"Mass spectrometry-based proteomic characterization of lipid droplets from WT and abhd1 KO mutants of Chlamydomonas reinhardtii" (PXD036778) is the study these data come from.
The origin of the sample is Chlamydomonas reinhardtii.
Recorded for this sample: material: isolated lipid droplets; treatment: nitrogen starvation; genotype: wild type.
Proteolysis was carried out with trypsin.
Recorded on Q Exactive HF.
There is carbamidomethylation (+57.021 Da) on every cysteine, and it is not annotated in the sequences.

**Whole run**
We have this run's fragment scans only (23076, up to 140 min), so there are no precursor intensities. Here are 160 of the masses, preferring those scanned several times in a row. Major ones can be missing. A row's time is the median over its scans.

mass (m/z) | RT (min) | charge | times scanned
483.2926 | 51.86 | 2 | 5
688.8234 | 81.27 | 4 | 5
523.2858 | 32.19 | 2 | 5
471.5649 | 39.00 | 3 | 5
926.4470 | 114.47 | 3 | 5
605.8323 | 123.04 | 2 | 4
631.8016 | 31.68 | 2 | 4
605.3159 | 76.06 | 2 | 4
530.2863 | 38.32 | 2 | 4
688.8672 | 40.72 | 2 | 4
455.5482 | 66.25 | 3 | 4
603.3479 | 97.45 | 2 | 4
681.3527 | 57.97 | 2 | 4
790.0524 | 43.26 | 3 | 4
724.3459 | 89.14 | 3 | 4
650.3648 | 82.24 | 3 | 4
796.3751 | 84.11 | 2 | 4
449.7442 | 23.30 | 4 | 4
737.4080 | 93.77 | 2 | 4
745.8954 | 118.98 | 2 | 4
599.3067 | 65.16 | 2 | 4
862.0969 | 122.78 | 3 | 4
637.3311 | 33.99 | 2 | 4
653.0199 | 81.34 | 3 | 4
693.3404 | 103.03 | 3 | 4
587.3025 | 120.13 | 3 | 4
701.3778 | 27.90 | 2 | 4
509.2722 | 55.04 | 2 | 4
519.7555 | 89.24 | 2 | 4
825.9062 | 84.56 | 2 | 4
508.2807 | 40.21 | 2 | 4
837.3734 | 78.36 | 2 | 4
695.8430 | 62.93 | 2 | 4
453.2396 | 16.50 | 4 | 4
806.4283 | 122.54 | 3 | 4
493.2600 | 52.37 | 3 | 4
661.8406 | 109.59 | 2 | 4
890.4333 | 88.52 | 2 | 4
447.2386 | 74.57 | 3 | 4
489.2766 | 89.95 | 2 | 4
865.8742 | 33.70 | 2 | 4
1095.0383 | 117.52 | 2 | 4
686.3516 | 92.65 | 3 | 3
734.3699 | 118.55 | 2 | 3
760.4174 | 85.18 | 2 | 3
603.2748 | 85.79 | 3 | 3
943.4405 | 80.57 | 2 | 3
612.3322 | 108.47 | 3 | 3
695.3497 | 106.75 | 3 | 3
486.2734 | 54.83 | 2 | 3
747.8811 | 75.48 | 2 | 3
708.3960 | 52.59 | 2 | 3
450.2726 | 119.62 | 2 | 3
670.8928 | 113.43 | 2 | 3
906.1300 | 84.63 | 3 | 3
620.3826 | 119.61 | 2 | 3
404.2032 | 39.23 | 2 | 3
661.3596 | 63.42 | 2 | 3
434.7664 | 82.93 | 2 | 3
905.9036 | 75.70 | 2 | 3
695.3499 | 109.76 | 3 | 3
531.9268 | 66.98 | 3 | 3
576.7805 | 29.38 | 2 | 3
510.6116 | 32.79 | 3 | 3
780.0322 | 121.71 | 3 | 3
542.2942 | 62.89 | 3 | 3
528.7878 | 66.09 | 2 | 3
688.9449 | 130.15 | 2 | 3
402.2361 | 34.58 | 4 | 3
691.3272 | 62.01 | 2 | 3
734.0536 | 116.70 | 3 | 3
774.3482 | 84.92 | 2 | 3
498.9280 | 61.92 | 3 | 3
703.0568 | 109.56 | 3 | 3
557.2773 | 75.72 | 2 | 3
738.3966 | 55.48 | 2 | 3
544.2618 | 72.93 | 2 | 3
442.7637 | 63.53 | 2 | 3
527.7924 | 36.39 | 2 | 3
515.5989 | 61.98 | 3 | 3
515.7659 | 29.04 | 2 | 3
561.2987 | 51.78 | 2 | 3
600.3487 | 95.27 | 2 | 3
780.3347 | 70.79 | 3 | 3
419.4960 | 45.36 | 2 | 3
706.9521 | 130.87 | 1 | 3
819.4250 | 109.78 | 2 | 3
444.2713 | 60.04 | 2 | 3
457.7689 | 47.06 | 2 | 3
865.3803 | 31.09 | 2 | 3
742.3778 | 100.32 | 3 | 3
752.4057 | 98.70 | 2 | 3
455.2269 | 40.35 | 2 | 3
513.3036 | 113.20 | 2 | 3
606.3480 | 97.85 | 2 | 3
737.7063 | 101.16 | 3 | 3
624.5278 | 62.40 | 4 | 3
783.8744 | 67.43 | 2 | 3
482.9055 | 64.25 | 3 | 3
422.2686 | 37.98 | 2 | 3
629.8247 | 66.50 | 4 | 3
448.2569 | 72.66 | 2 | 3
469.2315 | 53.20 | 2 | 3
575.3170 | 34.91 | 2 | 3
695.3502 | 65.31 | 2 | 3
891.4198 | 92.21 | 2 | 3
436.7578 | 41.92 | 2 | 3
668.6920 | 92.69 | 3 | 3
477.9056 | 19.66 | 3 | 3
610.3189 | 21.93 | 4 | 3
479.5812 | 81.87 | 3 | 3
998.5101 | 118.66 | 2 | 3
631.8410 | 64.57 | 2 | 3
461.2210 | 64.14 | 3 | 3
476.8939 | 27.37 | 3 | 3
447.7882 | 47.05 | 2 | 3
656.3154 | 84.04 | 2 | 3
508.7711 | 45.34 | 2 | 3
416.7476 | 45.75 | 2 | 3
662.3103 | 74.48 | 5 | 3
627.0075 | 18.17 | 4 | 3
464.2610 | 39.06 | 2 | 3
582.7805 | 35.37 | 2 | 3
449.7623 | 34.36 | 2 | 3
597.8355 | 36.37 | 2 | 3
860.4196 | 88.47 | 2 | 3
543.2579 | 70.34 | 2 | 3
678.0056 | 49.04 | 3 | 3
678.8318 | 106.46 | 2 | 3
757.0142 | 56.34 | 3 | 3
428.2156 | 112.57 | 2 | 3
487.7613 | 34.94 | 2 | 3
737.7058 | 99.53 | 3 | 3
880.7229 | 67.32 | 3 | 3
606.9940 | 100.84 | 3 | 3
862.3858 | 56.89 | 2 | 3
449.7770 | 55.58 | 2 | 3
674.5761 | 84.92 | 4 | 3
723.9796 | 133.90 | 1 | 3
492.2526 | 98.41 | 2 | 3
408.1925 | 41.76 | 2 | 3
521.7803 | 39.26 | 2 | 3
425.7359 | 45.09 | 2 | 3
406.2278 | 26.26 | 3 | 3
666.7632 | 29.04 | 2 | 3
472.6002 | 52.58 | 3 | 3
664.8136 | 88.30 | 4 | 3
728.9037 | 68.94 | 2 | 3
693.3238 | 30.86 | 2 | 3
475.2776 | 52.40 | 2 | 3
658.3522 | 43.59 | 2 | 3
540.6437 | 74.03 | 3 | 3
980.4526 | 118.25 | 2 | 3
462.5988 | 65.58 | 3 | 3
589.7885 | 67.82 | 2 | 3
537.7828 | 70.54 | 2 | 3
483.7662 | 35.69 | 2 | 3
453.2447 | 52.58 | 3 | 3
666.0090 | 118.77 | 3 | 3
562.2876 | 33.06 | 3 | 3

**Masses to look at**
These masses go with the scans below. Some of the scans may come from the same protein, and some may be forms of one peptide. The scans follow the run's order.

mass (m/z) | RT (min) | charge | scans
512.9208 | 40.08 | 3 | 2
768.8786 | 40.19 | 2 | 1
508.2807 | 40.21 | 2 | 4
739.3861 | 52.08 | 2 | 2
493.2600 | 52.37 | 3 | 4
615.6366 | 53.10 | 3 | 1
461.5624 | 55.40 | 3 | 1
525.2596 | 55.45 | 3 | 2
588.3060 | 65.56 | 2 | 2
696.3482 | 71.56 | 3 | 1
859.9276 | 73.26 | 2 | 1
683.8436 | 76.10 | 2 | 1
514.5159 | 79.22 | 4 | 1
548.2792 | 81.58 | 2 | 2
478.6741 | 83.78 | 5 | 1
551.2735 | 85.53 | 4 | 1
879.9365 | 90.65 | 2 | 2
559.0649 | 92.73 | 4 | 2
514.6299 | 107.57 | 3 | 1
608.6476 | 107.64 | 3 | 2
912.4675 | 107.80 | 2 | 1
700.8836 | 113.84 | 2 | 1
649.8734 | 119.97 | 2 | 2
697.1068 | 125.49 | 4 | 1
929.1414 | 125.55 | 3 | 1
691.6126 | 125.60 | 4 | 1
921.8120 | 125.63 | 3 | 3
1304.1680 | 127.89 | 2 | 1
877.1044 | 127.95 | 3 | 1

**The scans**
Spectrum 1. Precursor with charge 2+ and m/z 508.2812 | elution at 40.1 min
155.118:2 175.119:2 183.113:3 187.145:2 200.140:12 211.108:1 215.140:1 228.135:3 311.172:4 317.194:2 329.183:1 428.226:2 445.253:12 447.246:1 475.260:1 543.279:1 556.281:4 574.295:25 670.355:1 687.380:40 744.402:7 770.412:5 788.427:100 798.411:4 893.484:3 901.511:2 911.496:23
Peak assignments:
y1: 175.119
y3: 317.194
y4: 445.253
y5: 574.295
y6: 687.380
y7: 788.427
y8: 901.511
b2: 228.135
b3: 329.183
b7: 770.412
y4-NH3: 428.226
y5-H2O: 556.281
y6-NH3: 670.355
b2-NH3: 211.108
b3-H2O: 311.172
a2: 200.140
LT-CO internal: 187.145
LT internal: 215.140
Sequence: NLTLEQAAR
Assignment confidence: almost certain, 99%

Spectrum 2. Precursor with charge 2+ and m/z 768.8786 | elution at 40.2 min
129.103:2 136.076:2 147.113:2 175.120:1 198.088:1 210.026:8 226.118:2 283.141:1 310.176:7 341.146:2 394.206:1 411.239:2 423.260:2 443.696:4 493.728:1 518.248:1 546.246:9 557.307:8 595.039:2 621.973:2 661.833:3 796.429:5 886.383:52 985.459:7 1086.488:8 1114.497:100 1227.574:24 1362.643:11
Peak assignments:
y1: 147.113
y2: 310.176
y3: 423.260
b5: 546.246
b8: 886.383
b8++: 443.696
b9: 985.459
b10: 1114.497
b11: 1227.574
y1-H2O: 129.103
y12-H2O: 1362.643
a5: 518.248
PQ internal: 226.118
PQD internal: 341.146
immonium Y: 136.076
Sequence: RGACTPQDVEIYK
Assignment confidence: almost certain, 99%

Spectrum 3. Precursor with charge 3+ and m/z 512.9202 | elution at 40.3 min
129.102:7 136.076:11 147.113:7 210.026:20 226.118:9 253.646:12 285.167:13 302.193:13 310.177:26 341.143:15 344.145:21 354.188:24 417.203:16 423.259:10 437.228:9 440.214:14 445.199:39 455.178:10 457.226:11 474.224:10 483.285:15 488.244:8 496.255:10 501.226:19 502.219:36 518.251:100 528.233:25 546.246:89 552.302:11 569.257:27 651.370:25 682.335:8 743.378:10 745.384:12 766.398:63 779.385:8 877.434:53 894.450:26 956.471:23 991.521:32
Same neutral mass as scan 2, at another charge and at about the same time. The peaks in common include scan 2's b5, y1, y2 and y3.
Peak assignments:
y1: 147.113
y2: 310.177
y3: 423.259
y4: 552.302
y5: 651.370
y6: 766.398
y7: 894.450
y8: 991.521
y8++: 496.255
b3: 285.167
b4: 445.199
b5: 546.246
y1-H2O: 129.102
y7-NH3: 877.434
b5-H2O: 528.233
a4: 417.203
a5: 518.251
PQ internal: 226.118
PQD internal: 341.143
DVE internal: 344.145
PQDV internal: 440.214
DVEI internal: 457.226
PQDVE internal: 569.257
immonium Y: 136.076
Sequence: RGACTPQDVEIYK
Assignment confidence: almost certain, 99%

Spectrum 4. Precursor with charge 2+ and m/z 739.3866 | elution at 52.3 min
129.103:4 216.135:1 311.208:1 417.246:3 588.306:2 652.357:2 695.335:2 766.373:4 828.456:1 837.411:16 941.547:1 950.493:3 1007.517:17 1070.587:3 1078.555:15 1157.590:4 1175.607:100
Peak assignments:
y3: 417.246
y5: 695.335
y6: 766.373
y7: 837.411
y8: 950.493
y9: 1007.517
y10: 1078.555
y11: 1175.607
y11++: 588.306
y12++: 652.357
b12-NH3: 1157.590
SK internal: 216.135
Sequence: SSKPAGIAAYDLER
Assignment confidence: almost certain, 99%

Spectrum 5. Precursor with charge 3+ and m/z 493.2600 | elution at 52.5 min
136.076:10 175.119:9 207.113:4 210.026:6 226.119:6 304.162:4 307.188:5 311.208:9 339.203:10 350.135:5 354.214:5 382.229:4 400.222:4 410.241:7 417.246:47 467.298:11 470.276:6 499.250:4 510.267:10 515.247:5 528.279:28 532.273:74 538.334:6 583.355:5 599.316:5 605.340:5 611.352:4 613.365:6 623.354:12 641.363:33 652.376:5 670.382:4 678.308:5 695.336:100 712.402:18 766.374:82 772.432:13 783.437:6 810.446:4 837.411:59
The same neutral mass as scan 4, in a different charge state and at about the same time. The peaks in common include scan 4's y3, y5, y6 and y7.
Peak assignments:
y1: 175.119
y2: 304.162
y3: 417.246
y4: 532.273
y5: 695.336
y6: 766.374
y7: 837.411
b4: 400.222
b6: 528.279
b7: 641.363
b8: 712.402
b9: 783.437
y4-NH3: 515.247
y5-NH3: 678.308
b6-H2O: 510.267
b7-H2O: 623.354
a7: 613.365
PAG internal: 226.119
PAGI internal: 339.203
AYD internal: 350.135
KPAG internal: 354.214
PAGIA internal: 410.241
immonium Y: 136.076
Sequence: SSKPAGIAAYDLER
Assignment confidence: almost certain, 99%

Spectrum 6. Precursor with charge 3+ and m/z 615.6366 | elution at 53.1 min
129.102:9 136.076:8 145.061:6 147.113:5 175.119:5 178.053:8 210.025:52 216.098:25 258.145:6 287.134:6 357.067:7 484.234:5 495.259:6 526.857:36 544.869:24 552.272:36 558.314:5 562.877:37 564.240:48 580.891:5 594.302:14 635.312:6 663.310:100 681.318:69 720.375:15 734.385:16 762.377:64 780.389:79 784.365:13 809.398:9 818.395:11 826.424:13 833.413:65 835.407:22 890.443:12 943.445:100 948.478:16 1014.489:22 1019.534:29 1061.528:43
Peak assignments:
y1: 147.113
b4: 564.240
b5: 663.310
b6: 762.377
b7: 833.413
b9: 1061.528
y1-H2O: 129.102
y6-CH4SO: 720.375
y7-CH4SO: 835.407
a5: 635.312
a6: 734.385
precursor-CH4SO+++: 594.302
immonium Y: 136.076
Sequence: DRYEVVALDM[+15.9949]RGYNK
Assignment confidence: highly likely, 90%

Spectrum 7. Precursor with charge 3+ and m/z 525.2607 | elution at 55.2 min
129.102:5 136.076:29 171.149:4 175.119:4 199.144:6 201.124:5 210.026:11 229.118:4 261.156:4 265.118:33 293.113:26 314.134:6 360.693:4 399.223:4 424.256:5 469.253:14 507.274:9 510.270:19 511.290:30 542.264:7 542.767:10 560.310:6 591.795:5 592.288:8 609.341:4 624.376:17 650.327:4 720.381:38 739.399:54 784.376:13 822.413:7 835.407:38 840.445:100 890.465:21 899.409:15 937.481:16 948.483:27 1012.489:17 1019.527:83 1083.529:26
Peak assignments:
y2: 261.156
y6: 784.376
y7: 899.409
y8: 1012.489
y9: 1083.529
y9++: 542.264
y10++: 591.795
b2: 293.113
y1-H2O: 129.102
y6-CH4SO: 720.381
y7-CH4SO: 835.407
y9-CH4SO: 1019.527
y9-CH4SO++: 510.270
a2: 265.118
EVVA internal: 399.223
immonium Y: 136.076
Sequence: YEVVALDM[+15.9949]RGYNK
Assignment confidence: almost certain, 99%

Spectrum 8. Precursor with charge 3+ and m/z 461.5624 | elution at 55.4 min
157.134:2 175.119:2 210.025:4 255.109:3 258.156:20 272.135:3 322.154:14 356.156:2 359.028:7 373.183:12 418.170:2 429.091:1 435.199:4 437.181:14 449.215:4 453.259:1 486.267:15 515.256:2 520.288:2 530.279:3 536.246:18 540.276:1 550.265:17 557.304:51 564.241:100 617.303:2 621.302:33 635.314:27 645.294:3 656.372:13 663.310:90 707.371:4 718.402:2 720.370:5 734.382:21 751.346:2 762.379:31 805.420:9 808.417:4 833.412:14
Relative to scan 6, this peptide measures about 462.22 Da lighter. Recurring here: that scan's b4, b5, b6 and b7.
Peak assignments:
y1: 175.119
y2: 322.154
y3: 437.181
y4: 550.265
y5: 621.302
y6: 720.370
b2: 272.135
b3: 435.199
b4: 564.241
b5: 663.310
b6: 762.379
b7: 833.412
y2-CH4SO: 258.156
y4-CH4SO: 486.267
y5-CH4SO: 557.304
y6-CH4SO: 656.372
b2-NH3: 255.109
b3-NH3: 418.170
b5-H2O: 645.294
b6-NH3++: 373.183
a4: 536.246
a5: 635.314
a6: 734.382
a7: 805.420
RYE internal: 449.215
Sequence: DRYEVVALDM[+15.9949]R
Assignment confidence: almost certain, 99%

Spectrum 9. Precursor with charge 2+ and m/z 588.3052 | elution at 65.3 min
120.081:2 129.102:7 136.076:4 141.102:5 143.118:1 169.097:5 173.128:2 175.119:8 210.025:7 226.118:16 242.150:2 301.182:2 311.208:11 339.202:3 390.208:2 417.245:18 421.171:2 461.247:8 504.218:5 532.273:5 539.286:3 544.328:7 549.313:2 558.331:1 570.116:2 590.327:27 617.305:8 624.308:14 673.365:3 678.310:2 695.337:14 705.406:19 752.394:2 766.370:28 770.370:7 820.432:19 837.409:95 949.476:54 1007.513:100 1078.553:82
Relative to scan 5, this peptide measures about 302.16 Da lighter. The peaks in common include scan 5's y1, y3, y4, y5, y6 and y7. Shifted by that mass: that scan's b6 to 226.118 (b3 here), b7 to 339.202 (b4 here).
Peak assignments:
y1: 175.119
y3: 417.245
y4: 532.273
y5: 695.337
y6: 766.370
y7: 837.409
y9: 1007.513
y10: 1078.553
b2: 169.097
b3: 226.118
b4: 339.202
y5-NH3: 678.310
a2: 141.102
a4: 311.208
AGI internal: 242.150
AAYD internal: 421.171
immonium Y: 136.076
Sequence: PAGIAAYDLER
Assignment confidence: almost certain, 99%

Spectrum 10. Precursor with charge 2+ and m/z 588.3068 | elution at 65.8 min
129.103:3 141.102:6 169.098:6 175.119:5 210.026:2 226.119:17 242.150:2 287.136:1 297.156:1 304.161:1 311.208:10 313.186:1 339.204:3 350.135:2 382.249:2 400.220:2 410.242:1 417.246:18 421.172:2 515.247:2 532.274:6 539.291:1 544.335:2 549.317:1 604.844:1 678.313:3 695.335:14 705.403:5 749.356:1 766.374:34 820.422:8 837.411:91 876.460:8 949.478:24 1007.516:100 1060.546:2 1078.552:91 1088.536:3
Same precursor as scan 9. Shared peaks include scan 9's y1, y3, y4, y5, y6, y7, y9 and y10.
Peak assignments:
y1: 175.119
y2: 304.161
y3: 417.246
y4: 532.274
y5: 695.335
y6: 766.374
y7: 837.411
y9: 1007.516
y10: 1078.552
b2: 169.098
b3: 226.119
b4: 339.204
b5: 410.242
y2-NH3: 287.136
y3-NH3: 400.220
y4-NH3: 515.247
y5-NH3: 678.313
y10-H2O: 1060.546
a2: 141.102
a4: 311.208
AGI internal: 242.150
AGIA internal: 313.186
AYD internal: 350.135
AAYD internal: 421.172
Sequence: PAGIAAYDLER
Assignment confidence: almost certain, 99%

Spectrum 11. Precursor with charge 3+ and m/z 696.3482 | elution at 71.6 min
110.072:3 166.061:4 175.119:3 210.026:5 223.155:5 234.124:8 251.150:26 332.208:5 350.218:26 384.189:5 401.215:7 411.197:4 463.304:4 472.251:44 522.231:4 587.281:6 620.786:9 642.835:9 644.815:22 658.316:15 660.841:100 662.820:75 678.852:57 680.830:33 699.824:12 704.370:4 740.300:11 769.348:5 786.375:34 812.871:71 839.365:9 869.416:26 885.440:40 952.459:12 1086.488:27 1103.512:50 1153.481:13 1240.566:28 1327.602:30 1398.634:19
Peak assignments:
y1: 175.119
y3: 401.215
y4: 472.251
y5: 587.281
y6: 658.316
y7: 786.375
y8: 885.440
y9: 1103.512
y10: 1240.566
y10++: 620.786
y11: 1327.602
y12: 1398.634
y12++: 699.824
y14++: 812.871
y15++: 869.416
b2: 251.150
b3: 350.218
b4: 463.304
y3-NH3: 384.189
y7-NH3: 769.348
y9-NH3: 1086.488
b3-H2O: 332.208
a2: 223.155
PEASH internal: 522.231
PEASHW[+31.9898] internal: 740.300
immonium H: 110.072
Sequence: LHVLPEASHW[+31.9898]VQADAPER
Assignment confidence: highly likely, 90%

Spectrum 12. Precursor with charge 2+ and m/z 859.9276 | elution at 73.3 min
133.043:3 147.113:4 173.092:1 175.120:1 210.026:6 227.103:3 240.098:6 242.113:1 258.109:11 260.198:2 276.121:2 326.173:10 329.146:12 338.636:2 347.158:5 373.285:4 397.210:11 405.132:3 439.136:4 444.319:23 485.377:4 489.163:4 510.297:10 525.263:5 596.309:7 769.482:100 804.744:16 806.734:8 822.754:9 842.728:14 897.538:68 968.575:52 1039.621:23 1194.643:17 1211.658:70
Peak assignments:
y1: 147.113
y2: 260.198
y3: 373.285
y4: 444.319
y7: 769.482
y9: 897.538
y10: 968.575
y11: 1039.621
y13: 1211.658
b3: 276.121
b4: 347.158
y13-NH3: 1194.643
b3-H2O: 258.109
b4-H2O: 329.146
TA internal: 173.092
PE internal: 227.103
PEV internal: 326.173
APEV internal: 397.210
PEVAI internal: 510.297
immonium C(cam): 133.043
Sequence: SSTACN[+0.9840]GAAGAPEVAILK with an M+1 precursor
Assignment confidence: highly likely, 90%

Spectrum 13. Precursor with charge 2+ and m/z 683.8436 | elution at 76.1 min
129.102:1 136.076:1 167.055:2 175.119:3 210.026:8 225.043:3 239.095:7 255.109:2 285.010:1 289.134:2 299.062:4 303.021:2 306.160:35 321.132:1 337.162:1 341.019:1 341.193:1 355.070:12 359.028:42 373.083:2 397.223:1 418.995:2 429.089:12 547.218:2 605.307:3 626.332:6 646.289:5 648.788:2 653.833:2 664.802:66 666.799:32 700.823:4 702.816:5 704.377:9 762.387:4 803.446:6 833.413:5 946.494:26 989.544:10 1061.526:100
Compared with scan 8, the neutral mass is about 15.99 Da lighter. Shared peaks include that scan's b7 and y1. Moved by the same mass: scan 8's y2 to 306.160, y5 to 605.307, y6 to 704.377.
Peak assignments:
y1: 175.119
y2: 306.160
y5: 605.307
y6: 704.377
y7: 803.446
y10++: 626.332
b7: 833.413
b8: 946.494
b9: 1061.526
y2-NH3: 289.134
b2-NH3: 255.109
b4-NH3: 547.218
b5-NH3: 646.289
immonium Y: 136.076
Sequence: DRYEVVALDMR
Assignment confidence: almost certain, 99%

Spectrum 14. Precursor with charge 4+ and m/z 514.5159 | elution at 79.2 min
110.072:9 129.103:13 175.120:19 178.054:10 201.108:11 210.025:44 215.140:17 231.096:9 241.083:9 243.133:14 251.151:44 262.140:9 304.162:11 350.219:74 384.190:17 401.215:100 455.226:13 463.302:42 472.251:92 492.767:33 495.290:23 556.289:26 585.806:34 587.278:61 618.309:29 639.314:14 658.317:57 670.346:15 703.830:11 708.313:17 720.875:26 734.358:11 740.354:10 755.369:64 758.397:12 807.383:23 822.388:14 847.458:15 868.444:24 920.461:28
Compared with scan 11, the neutral mass is about 31.99 Da lighter. The peaks in common include scan 11's b2, b3, b4, y1, y3, y4, y5 and y6.
Peak assignments:
y1: 175.120
y2: 304.162
y3: 401.215
y3++: 201.108
y4: 472.251
y5: 587.278
y6: 658.317
b2: 251.151
b3: 350.219
b4: 463.302
b8: 847.458
b9++: 492.767
b10++: 585.806
y3-NH3: 384.190
y4-NH3: 455.226
y11-H2O++: 639.314
PEASHW internal: 708.313
immonium H: 110.072
Sequence: LHVLPEASHWVQADAPER
Assignment confidence: almost certain, 99%

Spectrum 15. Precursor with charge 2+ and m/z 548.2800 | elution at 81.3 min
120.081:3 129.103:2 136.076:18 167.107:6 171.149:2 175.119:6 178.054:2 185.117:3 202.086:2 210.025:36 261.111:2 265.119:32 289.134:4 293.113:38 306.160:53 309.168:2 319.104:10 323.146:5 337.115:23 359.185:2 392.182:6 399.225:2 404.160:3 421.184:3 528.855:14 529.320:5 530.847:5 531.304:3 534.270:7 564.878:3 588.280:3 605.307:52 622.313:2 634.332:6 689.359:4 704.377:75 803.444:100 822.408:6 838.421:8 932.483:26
Compared with scan 13, the neutral mass is about 271.13 Da lighter. The peaks in common include scan 13's y1, y2, y5, y6 and y7.
Peak assignments:
y1: 175.119
y2: 306.160
y3: 421.184
y4: 534.270
y5: 605.307
y6: 704.377
y7: 803.444
y8: 932.483
b2: 293.113
b3: 392.182
y2-NH3: 289.134
y3-NH3: 404.160
y5-NH3: 588.280
a2: 265.119
EVVA internal: 399.225
immonium Y: 136.076
Sequence: YEVVALDMR
Assignment confidence: almost certain, 99%

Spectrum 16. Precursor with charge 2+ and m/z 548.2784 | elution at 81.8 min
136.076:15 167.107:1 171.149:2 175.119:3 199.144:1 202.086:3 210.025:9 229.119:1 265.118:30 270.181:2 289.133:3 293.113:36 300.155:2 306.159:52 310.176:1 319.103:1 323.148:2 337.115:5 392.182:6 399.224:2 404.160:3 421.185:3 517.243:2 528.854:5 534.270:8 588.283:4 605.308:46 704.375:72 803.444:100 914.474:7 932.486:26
Same precursor as scan 15. Shared peaks include that scan's y1, y2, y3, y4, y5, y6, y7 and y8.
Peak assignments:
y1: 175.119
y2: 306.159
y3: 421.185
y4: 534.270
y5: 605.308
y6: 704.375
y7: 803.444
y8: 932.486
b2: 293.113
b3: 392.182
y2-NH3: 289.133
y3-NH3: 404.160
y4-NH3: 517.243
y5-NH3: 588.283
y8-H2O: 914.474
a2: 265.118
VV-CO internal: 171.149
VV internal: 199.144
EV internal: 229.119
VVA internal: 270.181
ALD internal: 300.155
EVVA internal: 399.224
immonium Y: 136.076
Sequence: YEVVALDMR
Assignment confidence: almost certain, 99%

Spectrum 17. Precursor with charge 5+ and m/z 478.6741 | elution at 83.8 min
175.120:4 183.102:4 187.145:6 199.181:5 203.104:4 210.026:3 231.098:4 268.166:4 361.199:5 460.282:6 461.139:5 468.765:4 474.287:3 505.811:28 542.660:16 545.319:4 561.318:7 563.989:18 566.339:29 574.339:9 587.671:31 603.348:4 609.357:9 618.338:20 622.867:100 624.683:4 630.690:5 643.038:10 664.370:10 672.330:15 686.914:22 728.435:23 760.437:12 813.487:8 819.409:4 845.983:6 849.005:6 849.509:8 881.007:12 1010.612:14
Peak assignments:
y1: 175.120
y9: 1010.612
y9++: 505.811
y10++: 574.339
y11++: 622.867
y12++: 686.914
y13++: 760.437
y15+++: 563.989
y16++: 881.007
y16+++: 587.671
y17+++: 630.690
y18+++: 664.370
y13-CH4SO++: 728.435
y16-CH4SO++: 849.005
b3-H2O: 268.166
TE-CO internal: 203.104
TE internal: 231.098
y16-CH4SO++ 13C: 849.509
Sequence: ATLLTEAGLM[+15.9949]KPHPEVVAALRR
Assignment confidence: highly likely, 90%

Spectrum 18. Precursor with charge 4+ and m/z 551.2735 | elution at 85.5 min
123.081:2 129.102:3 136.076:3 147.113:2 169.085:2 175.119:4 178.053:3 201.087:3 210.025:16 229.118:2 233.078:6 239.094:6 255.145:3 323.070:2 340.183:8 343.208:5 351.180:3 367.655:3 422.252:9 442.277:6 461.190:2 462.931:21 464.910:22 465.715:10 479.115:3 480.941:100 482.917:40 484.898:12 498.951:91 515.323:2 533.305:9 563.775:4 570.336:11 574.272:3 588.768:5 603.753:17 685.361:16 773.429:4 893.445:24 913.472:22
Peak assignments:
y1: 175.119
y3: 343.208
y4: 442.277
y5: 570.336
y6: 685.361
y8: 913.472
b4: 461.190
b5: 574.272
b6++: 367.655
b10++: 588.768
y2-NH3: 255.145
b8-H2O++: 465.715
Sequence: HDHALCLTNNIDIDQVAPR
Assignment confidence: almost certain, 99%

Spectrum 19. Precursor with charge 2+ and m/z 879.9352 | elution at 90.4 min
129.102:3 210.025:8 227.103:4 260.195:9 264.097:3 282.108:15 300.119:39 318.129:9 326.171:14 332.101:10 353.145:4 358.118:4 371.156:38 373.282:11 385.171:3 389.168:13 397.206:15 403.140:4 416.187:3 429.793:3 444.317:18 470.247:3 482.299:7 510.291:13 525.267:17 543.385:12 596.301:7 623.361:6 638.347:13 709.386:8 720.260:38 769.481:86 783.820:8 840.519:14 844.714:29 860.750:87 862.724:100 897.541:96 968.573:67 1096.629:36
Peak assignments:
y2: 260.195
y3: 373.282
y4: 444.317
y5: 543.385
y7: 769.481
y8: 840.519
y9: 897.541
y10: 968.573
y12: 1096.629
b3: 318.129
b4: 389.168
b7: 720.260
y1-H2O: 129.102
b3-H2O: 300.119
b4-H2O: 371.156
PE internal: 227.103
PEV internal: 326.171
CNG internal: 332.101
APEV internal: 397.206
ACNG internal: 403.140
PEVAI internal: 510.291
Sequence: [+42.0106]-SSTACNGAAGAPEVAILK
Assignment confidence: almost certain, 99%

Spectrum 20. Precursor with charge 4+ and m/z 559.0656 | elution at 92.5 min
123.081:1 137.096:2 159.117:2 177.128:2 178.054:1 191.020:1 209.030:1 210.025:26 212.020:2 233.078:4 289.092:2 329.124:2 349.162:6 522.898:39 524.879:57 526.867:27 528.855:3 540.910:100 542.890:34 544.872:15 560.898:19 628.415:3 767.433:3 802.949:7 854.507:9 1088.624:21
Peak assignments:
y6: 628.415
y8: 854.507
y10: 1088.624
y14++: 767.433
y15++: 802.949
Sequence: ATLLTEAGLM[+15.9949]KPHPEVVAALR
Assignment confidence: highly likely, 90%

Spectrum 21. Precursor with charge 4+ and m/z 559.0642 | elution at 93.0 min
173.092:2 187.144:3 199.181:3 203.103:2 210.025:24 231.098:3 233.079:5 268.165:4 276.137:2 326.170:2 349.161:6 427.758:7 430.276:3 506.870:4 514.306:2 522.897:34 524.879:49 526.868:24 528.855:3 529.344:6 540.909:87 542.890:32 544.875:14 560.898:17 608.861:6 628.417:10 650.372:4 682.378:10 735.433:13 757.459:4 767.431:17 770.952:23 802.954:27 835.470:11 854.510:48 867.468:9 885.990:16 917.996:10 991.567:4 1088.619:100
The same precursor as scan 20. Recurring here: scan 20's y6, y8, y10, y14++ and y15++.
Peak assignments:
y4: 430.276
y5: 529.344
y6: 628.417
y7: 757.459
y8: 854.510
y8++: 427.758
y9: 991.567
y10: 1088.619
y11++: 608.861
y12++: 682.378
y14++: 767.431
y15++: 802.954
y16++: 867.468
y17++: 917.996
b2: 173.092
y14-CH4SO++: 735.433
y15-CH4SO++: 770.952
y16-CH4SO++: 835.470
y17-CH4SO++: 885.990
b3-H2O: 268.165
TE-CO internal: 203.103
TE internal: 231.098
M[+15.9949]K internal: 276.137
PEV internal: 326.170
Sequence: ATLLTEAGLM[+15.9949]KPHPEVVAALR
Assignment confidence: almost certain, 99%

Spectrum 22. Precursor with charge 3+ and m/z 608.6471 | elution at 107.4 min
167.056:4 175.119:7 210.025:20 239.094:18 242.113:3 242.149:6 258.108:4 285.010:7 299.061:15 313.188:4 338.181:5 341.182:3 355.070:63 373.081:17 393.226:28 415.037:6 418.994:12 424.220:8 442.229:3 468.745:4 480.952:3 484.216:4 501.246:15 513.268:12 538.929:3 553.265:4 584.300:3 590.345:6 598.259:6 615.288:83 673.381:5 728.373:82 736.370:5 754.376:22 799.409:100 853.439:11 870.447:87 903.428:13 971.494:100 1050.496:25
Peak assignments:
y1: 175.119
y2: 338.181
y3: 501.246
y4: 615.288
y5: 728.373
y6: 799.409
y7: 870.447
y8: 971.494
b5: 513.268
b8: 754.376
b9: 853.439
y3-NH3: 484.216
y4-NH3: 598.259
b8-H2O: 736.370
PGS internal: 242.113
LQ internal: 242.149
QE internal: 258.108
ALQ internal: 313.188
PGSV internal: 341.182
ALQE internal: 442.229
Sequence: AALQEPGSVTAALNYYR
Assignment confidence: almost certain, 99%

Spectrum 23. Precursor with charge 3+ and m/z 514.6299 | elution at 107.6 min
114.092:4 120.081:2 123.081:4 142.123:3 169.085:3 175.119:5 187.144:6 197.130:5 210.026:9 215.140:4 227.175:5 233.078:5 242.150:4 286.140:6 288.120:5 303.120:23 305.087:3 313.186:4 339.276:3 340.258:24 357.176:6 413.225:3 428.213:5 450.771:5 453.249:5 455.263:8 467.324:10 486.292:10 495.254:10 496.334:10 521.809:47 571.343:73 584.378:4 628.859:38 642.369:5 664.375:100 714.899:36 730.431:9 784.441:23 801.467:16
Peak assignments:
y1: 175.119
y7: 730.431
y8: 801.467
y9++: 450.771
y10++: 486.292
y11++: 521.809
y12++: 571.343
y13++: 628.859
y14++: 664.375
y15++: 714.899
b2: 215.140
y6-NH3: 642.369
y8-NH3: 784.441
b2-H2O: 197.130
a2: 187.144
VAA internal: 242.150
ADV internal: 286.140
TAD internal: 288.120
AAVA internal: 313.186
ADVA internal: 357.176
Sequence: LTADVAAVAAALGRSR
Assignment confidence: almost certain, 99%

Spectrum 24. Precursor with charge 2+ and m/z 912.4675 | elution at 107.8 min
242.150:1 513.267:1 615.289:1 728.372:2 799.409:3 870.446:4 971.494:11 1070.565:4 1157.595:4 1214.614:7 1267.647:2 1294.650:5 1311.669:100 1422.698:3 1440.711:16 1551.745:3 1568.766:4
The same neutral mass as scan 22, in a different charge state and at about the same time. Shared peaks include scan 22's b5, y4, y5, y6, y7 and y8.
Peak assignments:
y4: 615.289
y5: 728.372
y6: 799.409
y7: 870.446
y8: 971.494
y9: 1070.565
y10: 1157.595
y11: 1214.614
y12: 1311.669
y13: 1440.711
y14: 1568.766
b5: 513.267
y12-NH3: 1294.650
y13-H2O: 1422.698
y14-NH3: 1551.745
LQ internal: 242.150
Sequence: AALQEPGSVTAALNYYR
Assignment confidence: almost certain, 99%

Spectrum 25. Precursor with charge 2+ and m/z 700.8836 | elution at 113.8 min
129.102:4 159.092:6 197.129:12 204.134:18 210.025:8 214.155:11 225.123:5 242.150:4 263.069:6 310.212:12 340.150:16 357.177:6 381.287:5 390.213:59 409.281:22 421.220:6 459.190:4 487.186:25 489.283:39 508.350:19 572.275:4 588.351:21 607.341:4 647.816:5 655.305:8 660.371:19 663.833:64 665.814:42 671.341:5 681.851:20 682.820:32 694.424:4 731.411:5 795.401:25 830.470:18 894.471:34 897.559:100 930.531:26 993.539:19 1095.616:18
Peak assignments:
y2: 204.134
y3: 390.213
y4: 489.283
y5: 588.351
y8: 897.559
b2: 242.150
b3: 357.177
y1-H2O: 129.102
y10-CH4SO: 1095.616
b2-NH3: 225.123
b3-NH3: 340.150
b4-NH3: 487.186
b7-H2O: 795.401
b8-H2O: 894.471
b9-H2O: 993.539
a2: 214.155
PV internal: 197.129
DM[+15.9949] internal: 263.069
PVL internal: 310.212
PVLV internal: 409.281
DM[+15.9949]PV internal: 459.190
PVLVV internal: 508.350
PVLVVW internal: 694.424
immonium W: 159.092
Sequence: QLDM[+15.9949]PVLVVWGK
Assignment confidence: almost certain, 99%

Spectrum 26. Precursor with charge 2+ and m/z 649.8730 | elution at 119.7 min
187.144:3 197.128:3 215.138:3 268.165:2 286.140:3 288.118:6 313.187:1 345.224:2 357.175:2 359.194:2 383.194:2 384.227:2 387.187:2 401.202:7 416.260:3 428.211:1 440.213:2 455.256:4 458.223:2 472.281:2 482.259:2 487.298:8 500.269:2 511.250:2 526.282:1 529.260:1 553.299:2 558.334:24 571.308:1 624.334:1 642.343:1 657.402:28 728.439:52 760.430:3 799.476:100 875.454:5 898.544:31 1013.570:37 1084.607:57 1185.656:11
Relative to scan 23, this peptide measures about 243.14 Da lighter. The peaks in common include that scan's b2. Moved by the same mass: that scan's y7 to 487.298 (y5 here), y8 to 558.334 (y6 here).
Peak assignments:
y3: 345.224
y4: 416.260
y5: 487.298
y6: 558.334
y7: 657.402
y8: 728.439
y9: 799.476
y10: 898.544
y11: 1013.570
y12: 1084.607
y13: 1185.656
b2: 215.138
b4: 401.202
b5: 500.269
b6: 571.308
b7: 642.343
b2-H2O: 197.128
b3-H2O: 268.165
b4-H2O: 383.194
b5-H2O: 482.259
b6-H2O: 553.299
b7-H2O: 624.334
a2: 187.144
ADV internal: 286.140
TAD internal: 288.118
AAVA internal: 313.187
ADVA internal: 357.175
TADV internal: 387.187
Sequence: LTADVAAVAAALGR
Assignment confidence: almost certain, 99%

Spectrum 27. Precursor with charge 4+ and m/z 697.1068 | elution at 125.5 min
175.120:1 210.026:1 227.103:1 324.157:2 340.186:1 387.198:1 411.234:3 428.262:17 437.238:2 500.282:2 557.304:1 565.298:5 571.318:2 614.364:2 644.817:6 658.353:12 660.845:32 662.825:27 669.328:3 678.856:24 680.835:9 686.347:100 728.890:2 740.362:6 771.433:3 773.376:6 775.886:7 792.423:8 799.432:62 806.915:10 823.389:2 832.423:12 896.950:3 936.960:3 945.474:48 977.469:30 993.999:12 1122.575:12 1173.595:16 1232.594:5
Peak assignments: nothing assigned
Sequence: unidentified

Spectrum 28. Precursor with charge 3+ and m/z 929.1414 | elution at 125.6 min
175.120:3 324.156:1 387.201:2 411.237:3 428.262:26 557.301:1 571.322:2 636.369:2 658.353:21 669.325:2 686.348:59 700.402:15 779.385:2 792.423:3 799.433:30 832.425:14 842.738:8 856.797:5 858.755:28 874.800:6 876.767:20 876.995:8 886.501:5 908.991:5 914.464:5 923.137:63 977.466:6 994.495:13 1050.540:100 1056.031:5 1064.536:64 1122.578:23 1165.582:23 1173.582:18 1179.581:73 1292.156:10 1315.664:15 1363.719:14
Peak assignments: nothing assigned
Sequence: unknown

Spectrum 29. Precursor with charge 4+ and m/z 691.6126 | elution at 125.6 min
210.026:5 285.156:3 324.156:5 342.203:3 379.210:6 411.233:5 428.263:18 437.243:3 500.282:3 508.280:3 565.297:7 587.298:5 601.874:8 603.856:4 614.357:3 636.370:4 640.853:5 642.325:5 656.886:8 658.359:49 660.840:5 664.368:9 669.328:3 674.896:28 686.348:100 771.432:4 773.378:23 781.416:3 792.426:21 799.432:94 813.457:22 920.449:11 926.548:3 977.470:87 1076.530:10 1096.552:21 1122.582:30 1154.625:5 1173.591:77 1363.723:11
Peak assignments:
y4: 428.263
y6: 658.359
y7: 773.378
y8: 920.449
y9: 977.470
y10: 1076.530
y11: 1173.591
y11++: 587.298
b4: 500.282
b6: 686.348
b7: 799.432
b10: 1122.582
b13: 1363.723
y4-NH3: 411.233
y12-H2O++: 642.325
b7-H2O: 781.416
a7: 771.432
GVQ internal: 285.156
PPE internal: 324.156
LPPE internal: 437.243
PPELA internal: 508.280
PPELAG internal: 565.297
Sequence: RTELADLPPELAGVQPVGFDTEPGVR
Assignment confidence: highly likely, 90%

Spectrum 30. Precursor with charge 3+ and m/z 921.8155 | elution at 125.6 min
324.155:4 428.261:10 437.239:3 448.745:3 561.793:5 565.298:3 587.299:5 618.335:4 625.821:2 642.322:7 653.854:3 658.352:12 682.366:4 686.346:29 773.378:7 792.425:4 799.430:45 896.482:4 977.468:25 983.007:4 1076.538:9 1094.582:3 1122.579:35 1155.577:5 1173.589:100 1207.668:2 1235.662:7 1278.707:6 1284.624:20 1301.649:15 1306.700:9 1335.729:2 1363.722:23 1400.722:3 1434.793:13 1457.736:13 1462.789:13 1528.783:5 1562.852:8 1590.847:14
Same neutral mass as scan 29, at another charge and at about the same time. Recurring here: that scan's b13, y4, y6, y7, y9, y10, y11 and y11++.
Peak assignments:
y4: 428.261
y6: 658.352
y7: 773.378
y9: 977.468
y10: 1076.538
y11: 1173.589
y11++: 587.299
y12: 1301.649
y13: 1400.722
y14: 1457.736
y15: 1528.783
y19++: 983.007
b6: 686.346
b7: 799.430
b8: 896.482
b8++: 448.745
b10: 1122.579
b10++: 561.793
b11: 1235.662
b11++: 618.335
b12: 1306.700
b12++: 653.854
b13: 1363.722
b13++: 682.366
b14: 1462.789
b15: 1590.847
y11-H2O: 1155.577
y12-NH3: 1284.624
y12-H2O++: 642.322
a10: 1094.582
a11: 1207.668
a12: 1278.707
a13: 1335.729
a14: 1434.793
a15: 1562.852
PPE internal: 324.155
LPPE internal: 437.239
PPELAG internal: 565.298
Sequence: RTELADLPPELAGVQPVGFDTEPGVR
Assignment confidence: almost certain, 99%

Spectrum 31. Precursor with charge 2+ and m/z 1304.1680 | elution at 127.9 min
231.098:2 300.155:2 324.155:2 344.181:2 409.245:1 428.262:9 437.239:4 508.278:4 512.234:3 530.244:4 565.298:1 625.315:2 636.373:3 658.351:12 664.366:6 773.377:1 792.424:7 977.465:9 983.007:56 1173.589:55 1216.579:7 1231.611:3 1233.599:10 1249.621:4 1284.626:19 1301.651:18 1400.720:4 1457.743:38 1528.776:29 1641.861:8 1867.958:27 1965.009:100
Relative to scan 29, the neutral mass is about 156.10 Da lighter. Recurring here: scan 29's y4, y6, y7, y9 and y11. Moved by the same mass: scan 29's b4 to 344.181 (b3 here), b6 to 530.244 (b5 here).
Peak assignments:
y4: 428.262
y6: 658.351
y7: 773.377
y9: 977.465
y11: 1173.589
y12: 1301.651
y13: 1400.720
y14: 1457.743
y15: 1528.776
y16: 1641.861
y18: 1867.958
y19: 1965.009
y19++: 983.007
b2: 231.098
b3: 344.181
b5: 530.244
y12-NH3: 1284.626
b5-H2O: 512.234
b6-H2O: 625.315
LAD internal: 300.155
PPE internal: 324.155
LPPE internal: 437.239
PPELA internal: 508.278
PPELAG internal: 565.298
Sequence: TELADLPPELAGVQPVGFDTEPGVR
Assignment confidence: almost certain, 99%

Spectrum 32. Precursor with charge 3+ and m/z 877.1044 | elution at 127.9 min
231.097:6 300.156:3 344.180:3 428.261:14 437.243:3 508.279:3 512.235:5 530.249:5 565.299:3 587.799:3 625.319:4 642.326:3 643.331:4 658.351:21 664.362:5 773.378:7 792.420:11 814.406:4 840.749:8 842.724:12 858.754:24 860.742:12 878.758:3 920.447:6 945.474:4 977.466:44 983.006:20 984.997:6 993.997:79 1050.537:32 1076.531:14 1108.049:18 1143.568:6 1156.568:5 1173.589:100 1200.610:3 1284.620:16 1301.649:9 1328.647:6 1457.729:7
Relative to scan 31, this peptide measures about 21.97 Da heavier. Shared peaks include scan 31's b5, y4, y6, y7, y9, y11, y12 and y14. Shifted by that mass, divided by the ion's charge: that scan's y19++ to 993.997.
Peak assignments:
y4: 428.261
y6: 658.351
y7: 773.378
y8: 920.447
y9: 977.466
y10: 1076.531
y11: 1173.589
y12: 1301.649
y14: 1457.729
y18++: 945.474
y19++: 993.997
y20++: 1050.537
y21++: 1108.049
y22++: 1143.568
b2: 231.097
b3: 344.180
b5: 530.249
b6: 643.331
y11-NH3: 1156.568
y12-NH3: 1284.620
y12-H2O++: 642.326
y19-H2O++: 984.997
b5-H2O: 512.235
b6-H2O: 625.319
LAD internal: 300.156
Sequence: TELADLPPELAGVQPVGFDTEPGVR with a sodium ion in place of a proton (+21.982 Da) (unlocalised)
Assignment confidence: highly likely, 90%

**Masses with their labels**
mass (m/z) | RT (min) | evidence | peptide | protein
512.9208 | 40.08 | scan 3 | RGACTPQDVEIYK | AB hydrolase-1 domain-containing protein (A0A2K3D6X9)
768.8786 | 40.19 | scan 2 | RGACTPQDVEIYK | AB hydrolase-1 domain-containing protein (A0A2K3D6X9)
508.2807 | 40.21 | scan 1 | NLTLEQAAR | AB hydrolase-1 domain-containing protein (A0A2K3D6X9)
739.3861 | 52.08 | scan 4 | SSKPAGIAAYDLER | AB hydrolase-1 domain-containing protein (A0A2K3D6X9)
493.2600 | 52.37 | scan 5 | SSKPAGIAAYDLER | AB hydrolase-1 domain-containing protein (A0A2K3D6X9)
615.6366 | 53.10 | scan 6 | DRYEVVALDM[+15.9949]RGYNK | AB hydrolase-1 domain-containing protein (A0A2K3D6X9)
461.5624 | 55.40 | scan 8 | DRYEVVALDM[+15.9949]R | AB hydrolase-1 domain-containing protein (A0A2K3D6X9)
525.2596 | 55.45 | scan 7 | YEVVALDM[+15.9949]RGYNK | AB hydrolase-1 domain-containing protein (A0A2K3D6X9)
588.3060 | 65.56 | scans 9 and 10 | PAGIAAYDLER | AB hydrolase-1 domain-containing protein (A0A2K3D6X9)
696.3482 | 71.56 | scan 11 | LHVLPEASHW[+31.9898]VQADAPER | AB hydrolase-1 domain-containing protein (A0A2K3D6X9)
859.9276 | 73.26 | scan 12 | SSTACN[+0.9840]GAAGAPEVAILK with an M+1 precursor | AB hydrolase-1 domain-containing protein (A0A2K3D6X9)
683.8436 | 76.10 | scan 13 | DRYEVVALDMR | AB hydrolase-1 domain-containing protein (A0A2K3D6X9)
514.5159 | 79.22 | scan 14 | LHVLPEASHWVQADAPER | AB hydrolase-1 domain-containing protein (A0A2K3D6X9)
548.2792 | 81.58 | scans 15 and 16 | YEVVALDMR | AB hydrolase-1 domain-containing protein (A0A2K3D6X9)
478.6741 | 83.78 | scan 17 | ATLLTEAGLM[+15.9949]KPHPEVVAALRR | AB hydrolase-1 domain-containing protein (A0A2K3D6X9)
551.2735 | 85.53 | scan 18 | HDHALCLTNNIDIDQVAPR | AB hydrolase-1 domain-containing protein (A0A2K3D6X9)
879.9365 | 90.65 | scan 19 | [+42.0106]-SSTACNGAAGAPEVAILK | AB hydrolase-1 domain-containing protein (A0A2K3D6X9)
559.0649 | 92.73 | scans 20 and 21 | ATLLTEAGLM[+15.9949]KPHPEVVAALR | AB hydrolase-1 domain-containing protein (A0A2K3D6X9)
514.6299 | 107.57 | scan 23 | LTADVAAVAAALGRSR | AB hydrolase-1 domain-containing protein (A0A2K3D6X9)
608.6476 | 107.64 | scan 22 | AALQEPGSVTAALNYYR | AB hydrolase-1 domain-containing protein (A0A2K3D6X9)
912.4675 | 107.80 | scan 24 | AALQEPGSVTAALNYYR | AB hydrolase-1 domain-containing protein (A0A2K3D6X9)
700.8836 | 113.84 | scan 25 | QLDM[+15.9949]PVLVVWGK | AB hydrolase-1 domain-containing protein (A0A2K3D6X9)
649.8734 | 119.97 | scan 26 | LTADVAAVAAALGR | AB hydrolase-1 domain-containing protein (A0A2K3D6X9)
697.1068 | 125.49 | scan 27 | unknown | -
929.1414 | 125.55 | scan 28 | unknown | -
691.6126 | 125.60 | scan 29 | RTELADLPPELAGVQPVGFDTEPGVR | AB hydrolase-1 domain-containing protein (A0A2K3D6X9)
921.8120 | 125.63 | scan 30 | RTELADLPPELAGVQPVGFDTEPGVR | AB hydrolase-1 domain-containing protein (A0A2K3D6X9)
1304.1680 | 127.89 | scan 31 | TELADLPPELAGVQPVGFDTEPGVR | AB hydrolase-1 domain-containing protein (A0A2K3D6X9)
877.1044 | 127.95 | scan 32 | TELADLPPELAGVQPVGFDTEPGVR with a sodium ion in place of a proton (+21.982 Da) (unlocalised) | AB hydrolase-1 domain-containing protein (A0A2K3D6X9)

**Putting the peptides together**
- Scans 1, 2, 3, 4, 5, 6, 7, 8, 9, 10, 11, 12, 13, 14, 15, 16, 17, 18, 19, 20, 21, 22, 23, 24, 25, 26, 29, 30, 31 and 32: 19 peptides of AB hydrolase-1 domain-containing protein (CHLRE_12g540550v5, A0A2K3D6X9). These scans cover residues 2-19, 66-91, 128-172, 213-221, 263-345 and 348-365 of its 490 residues.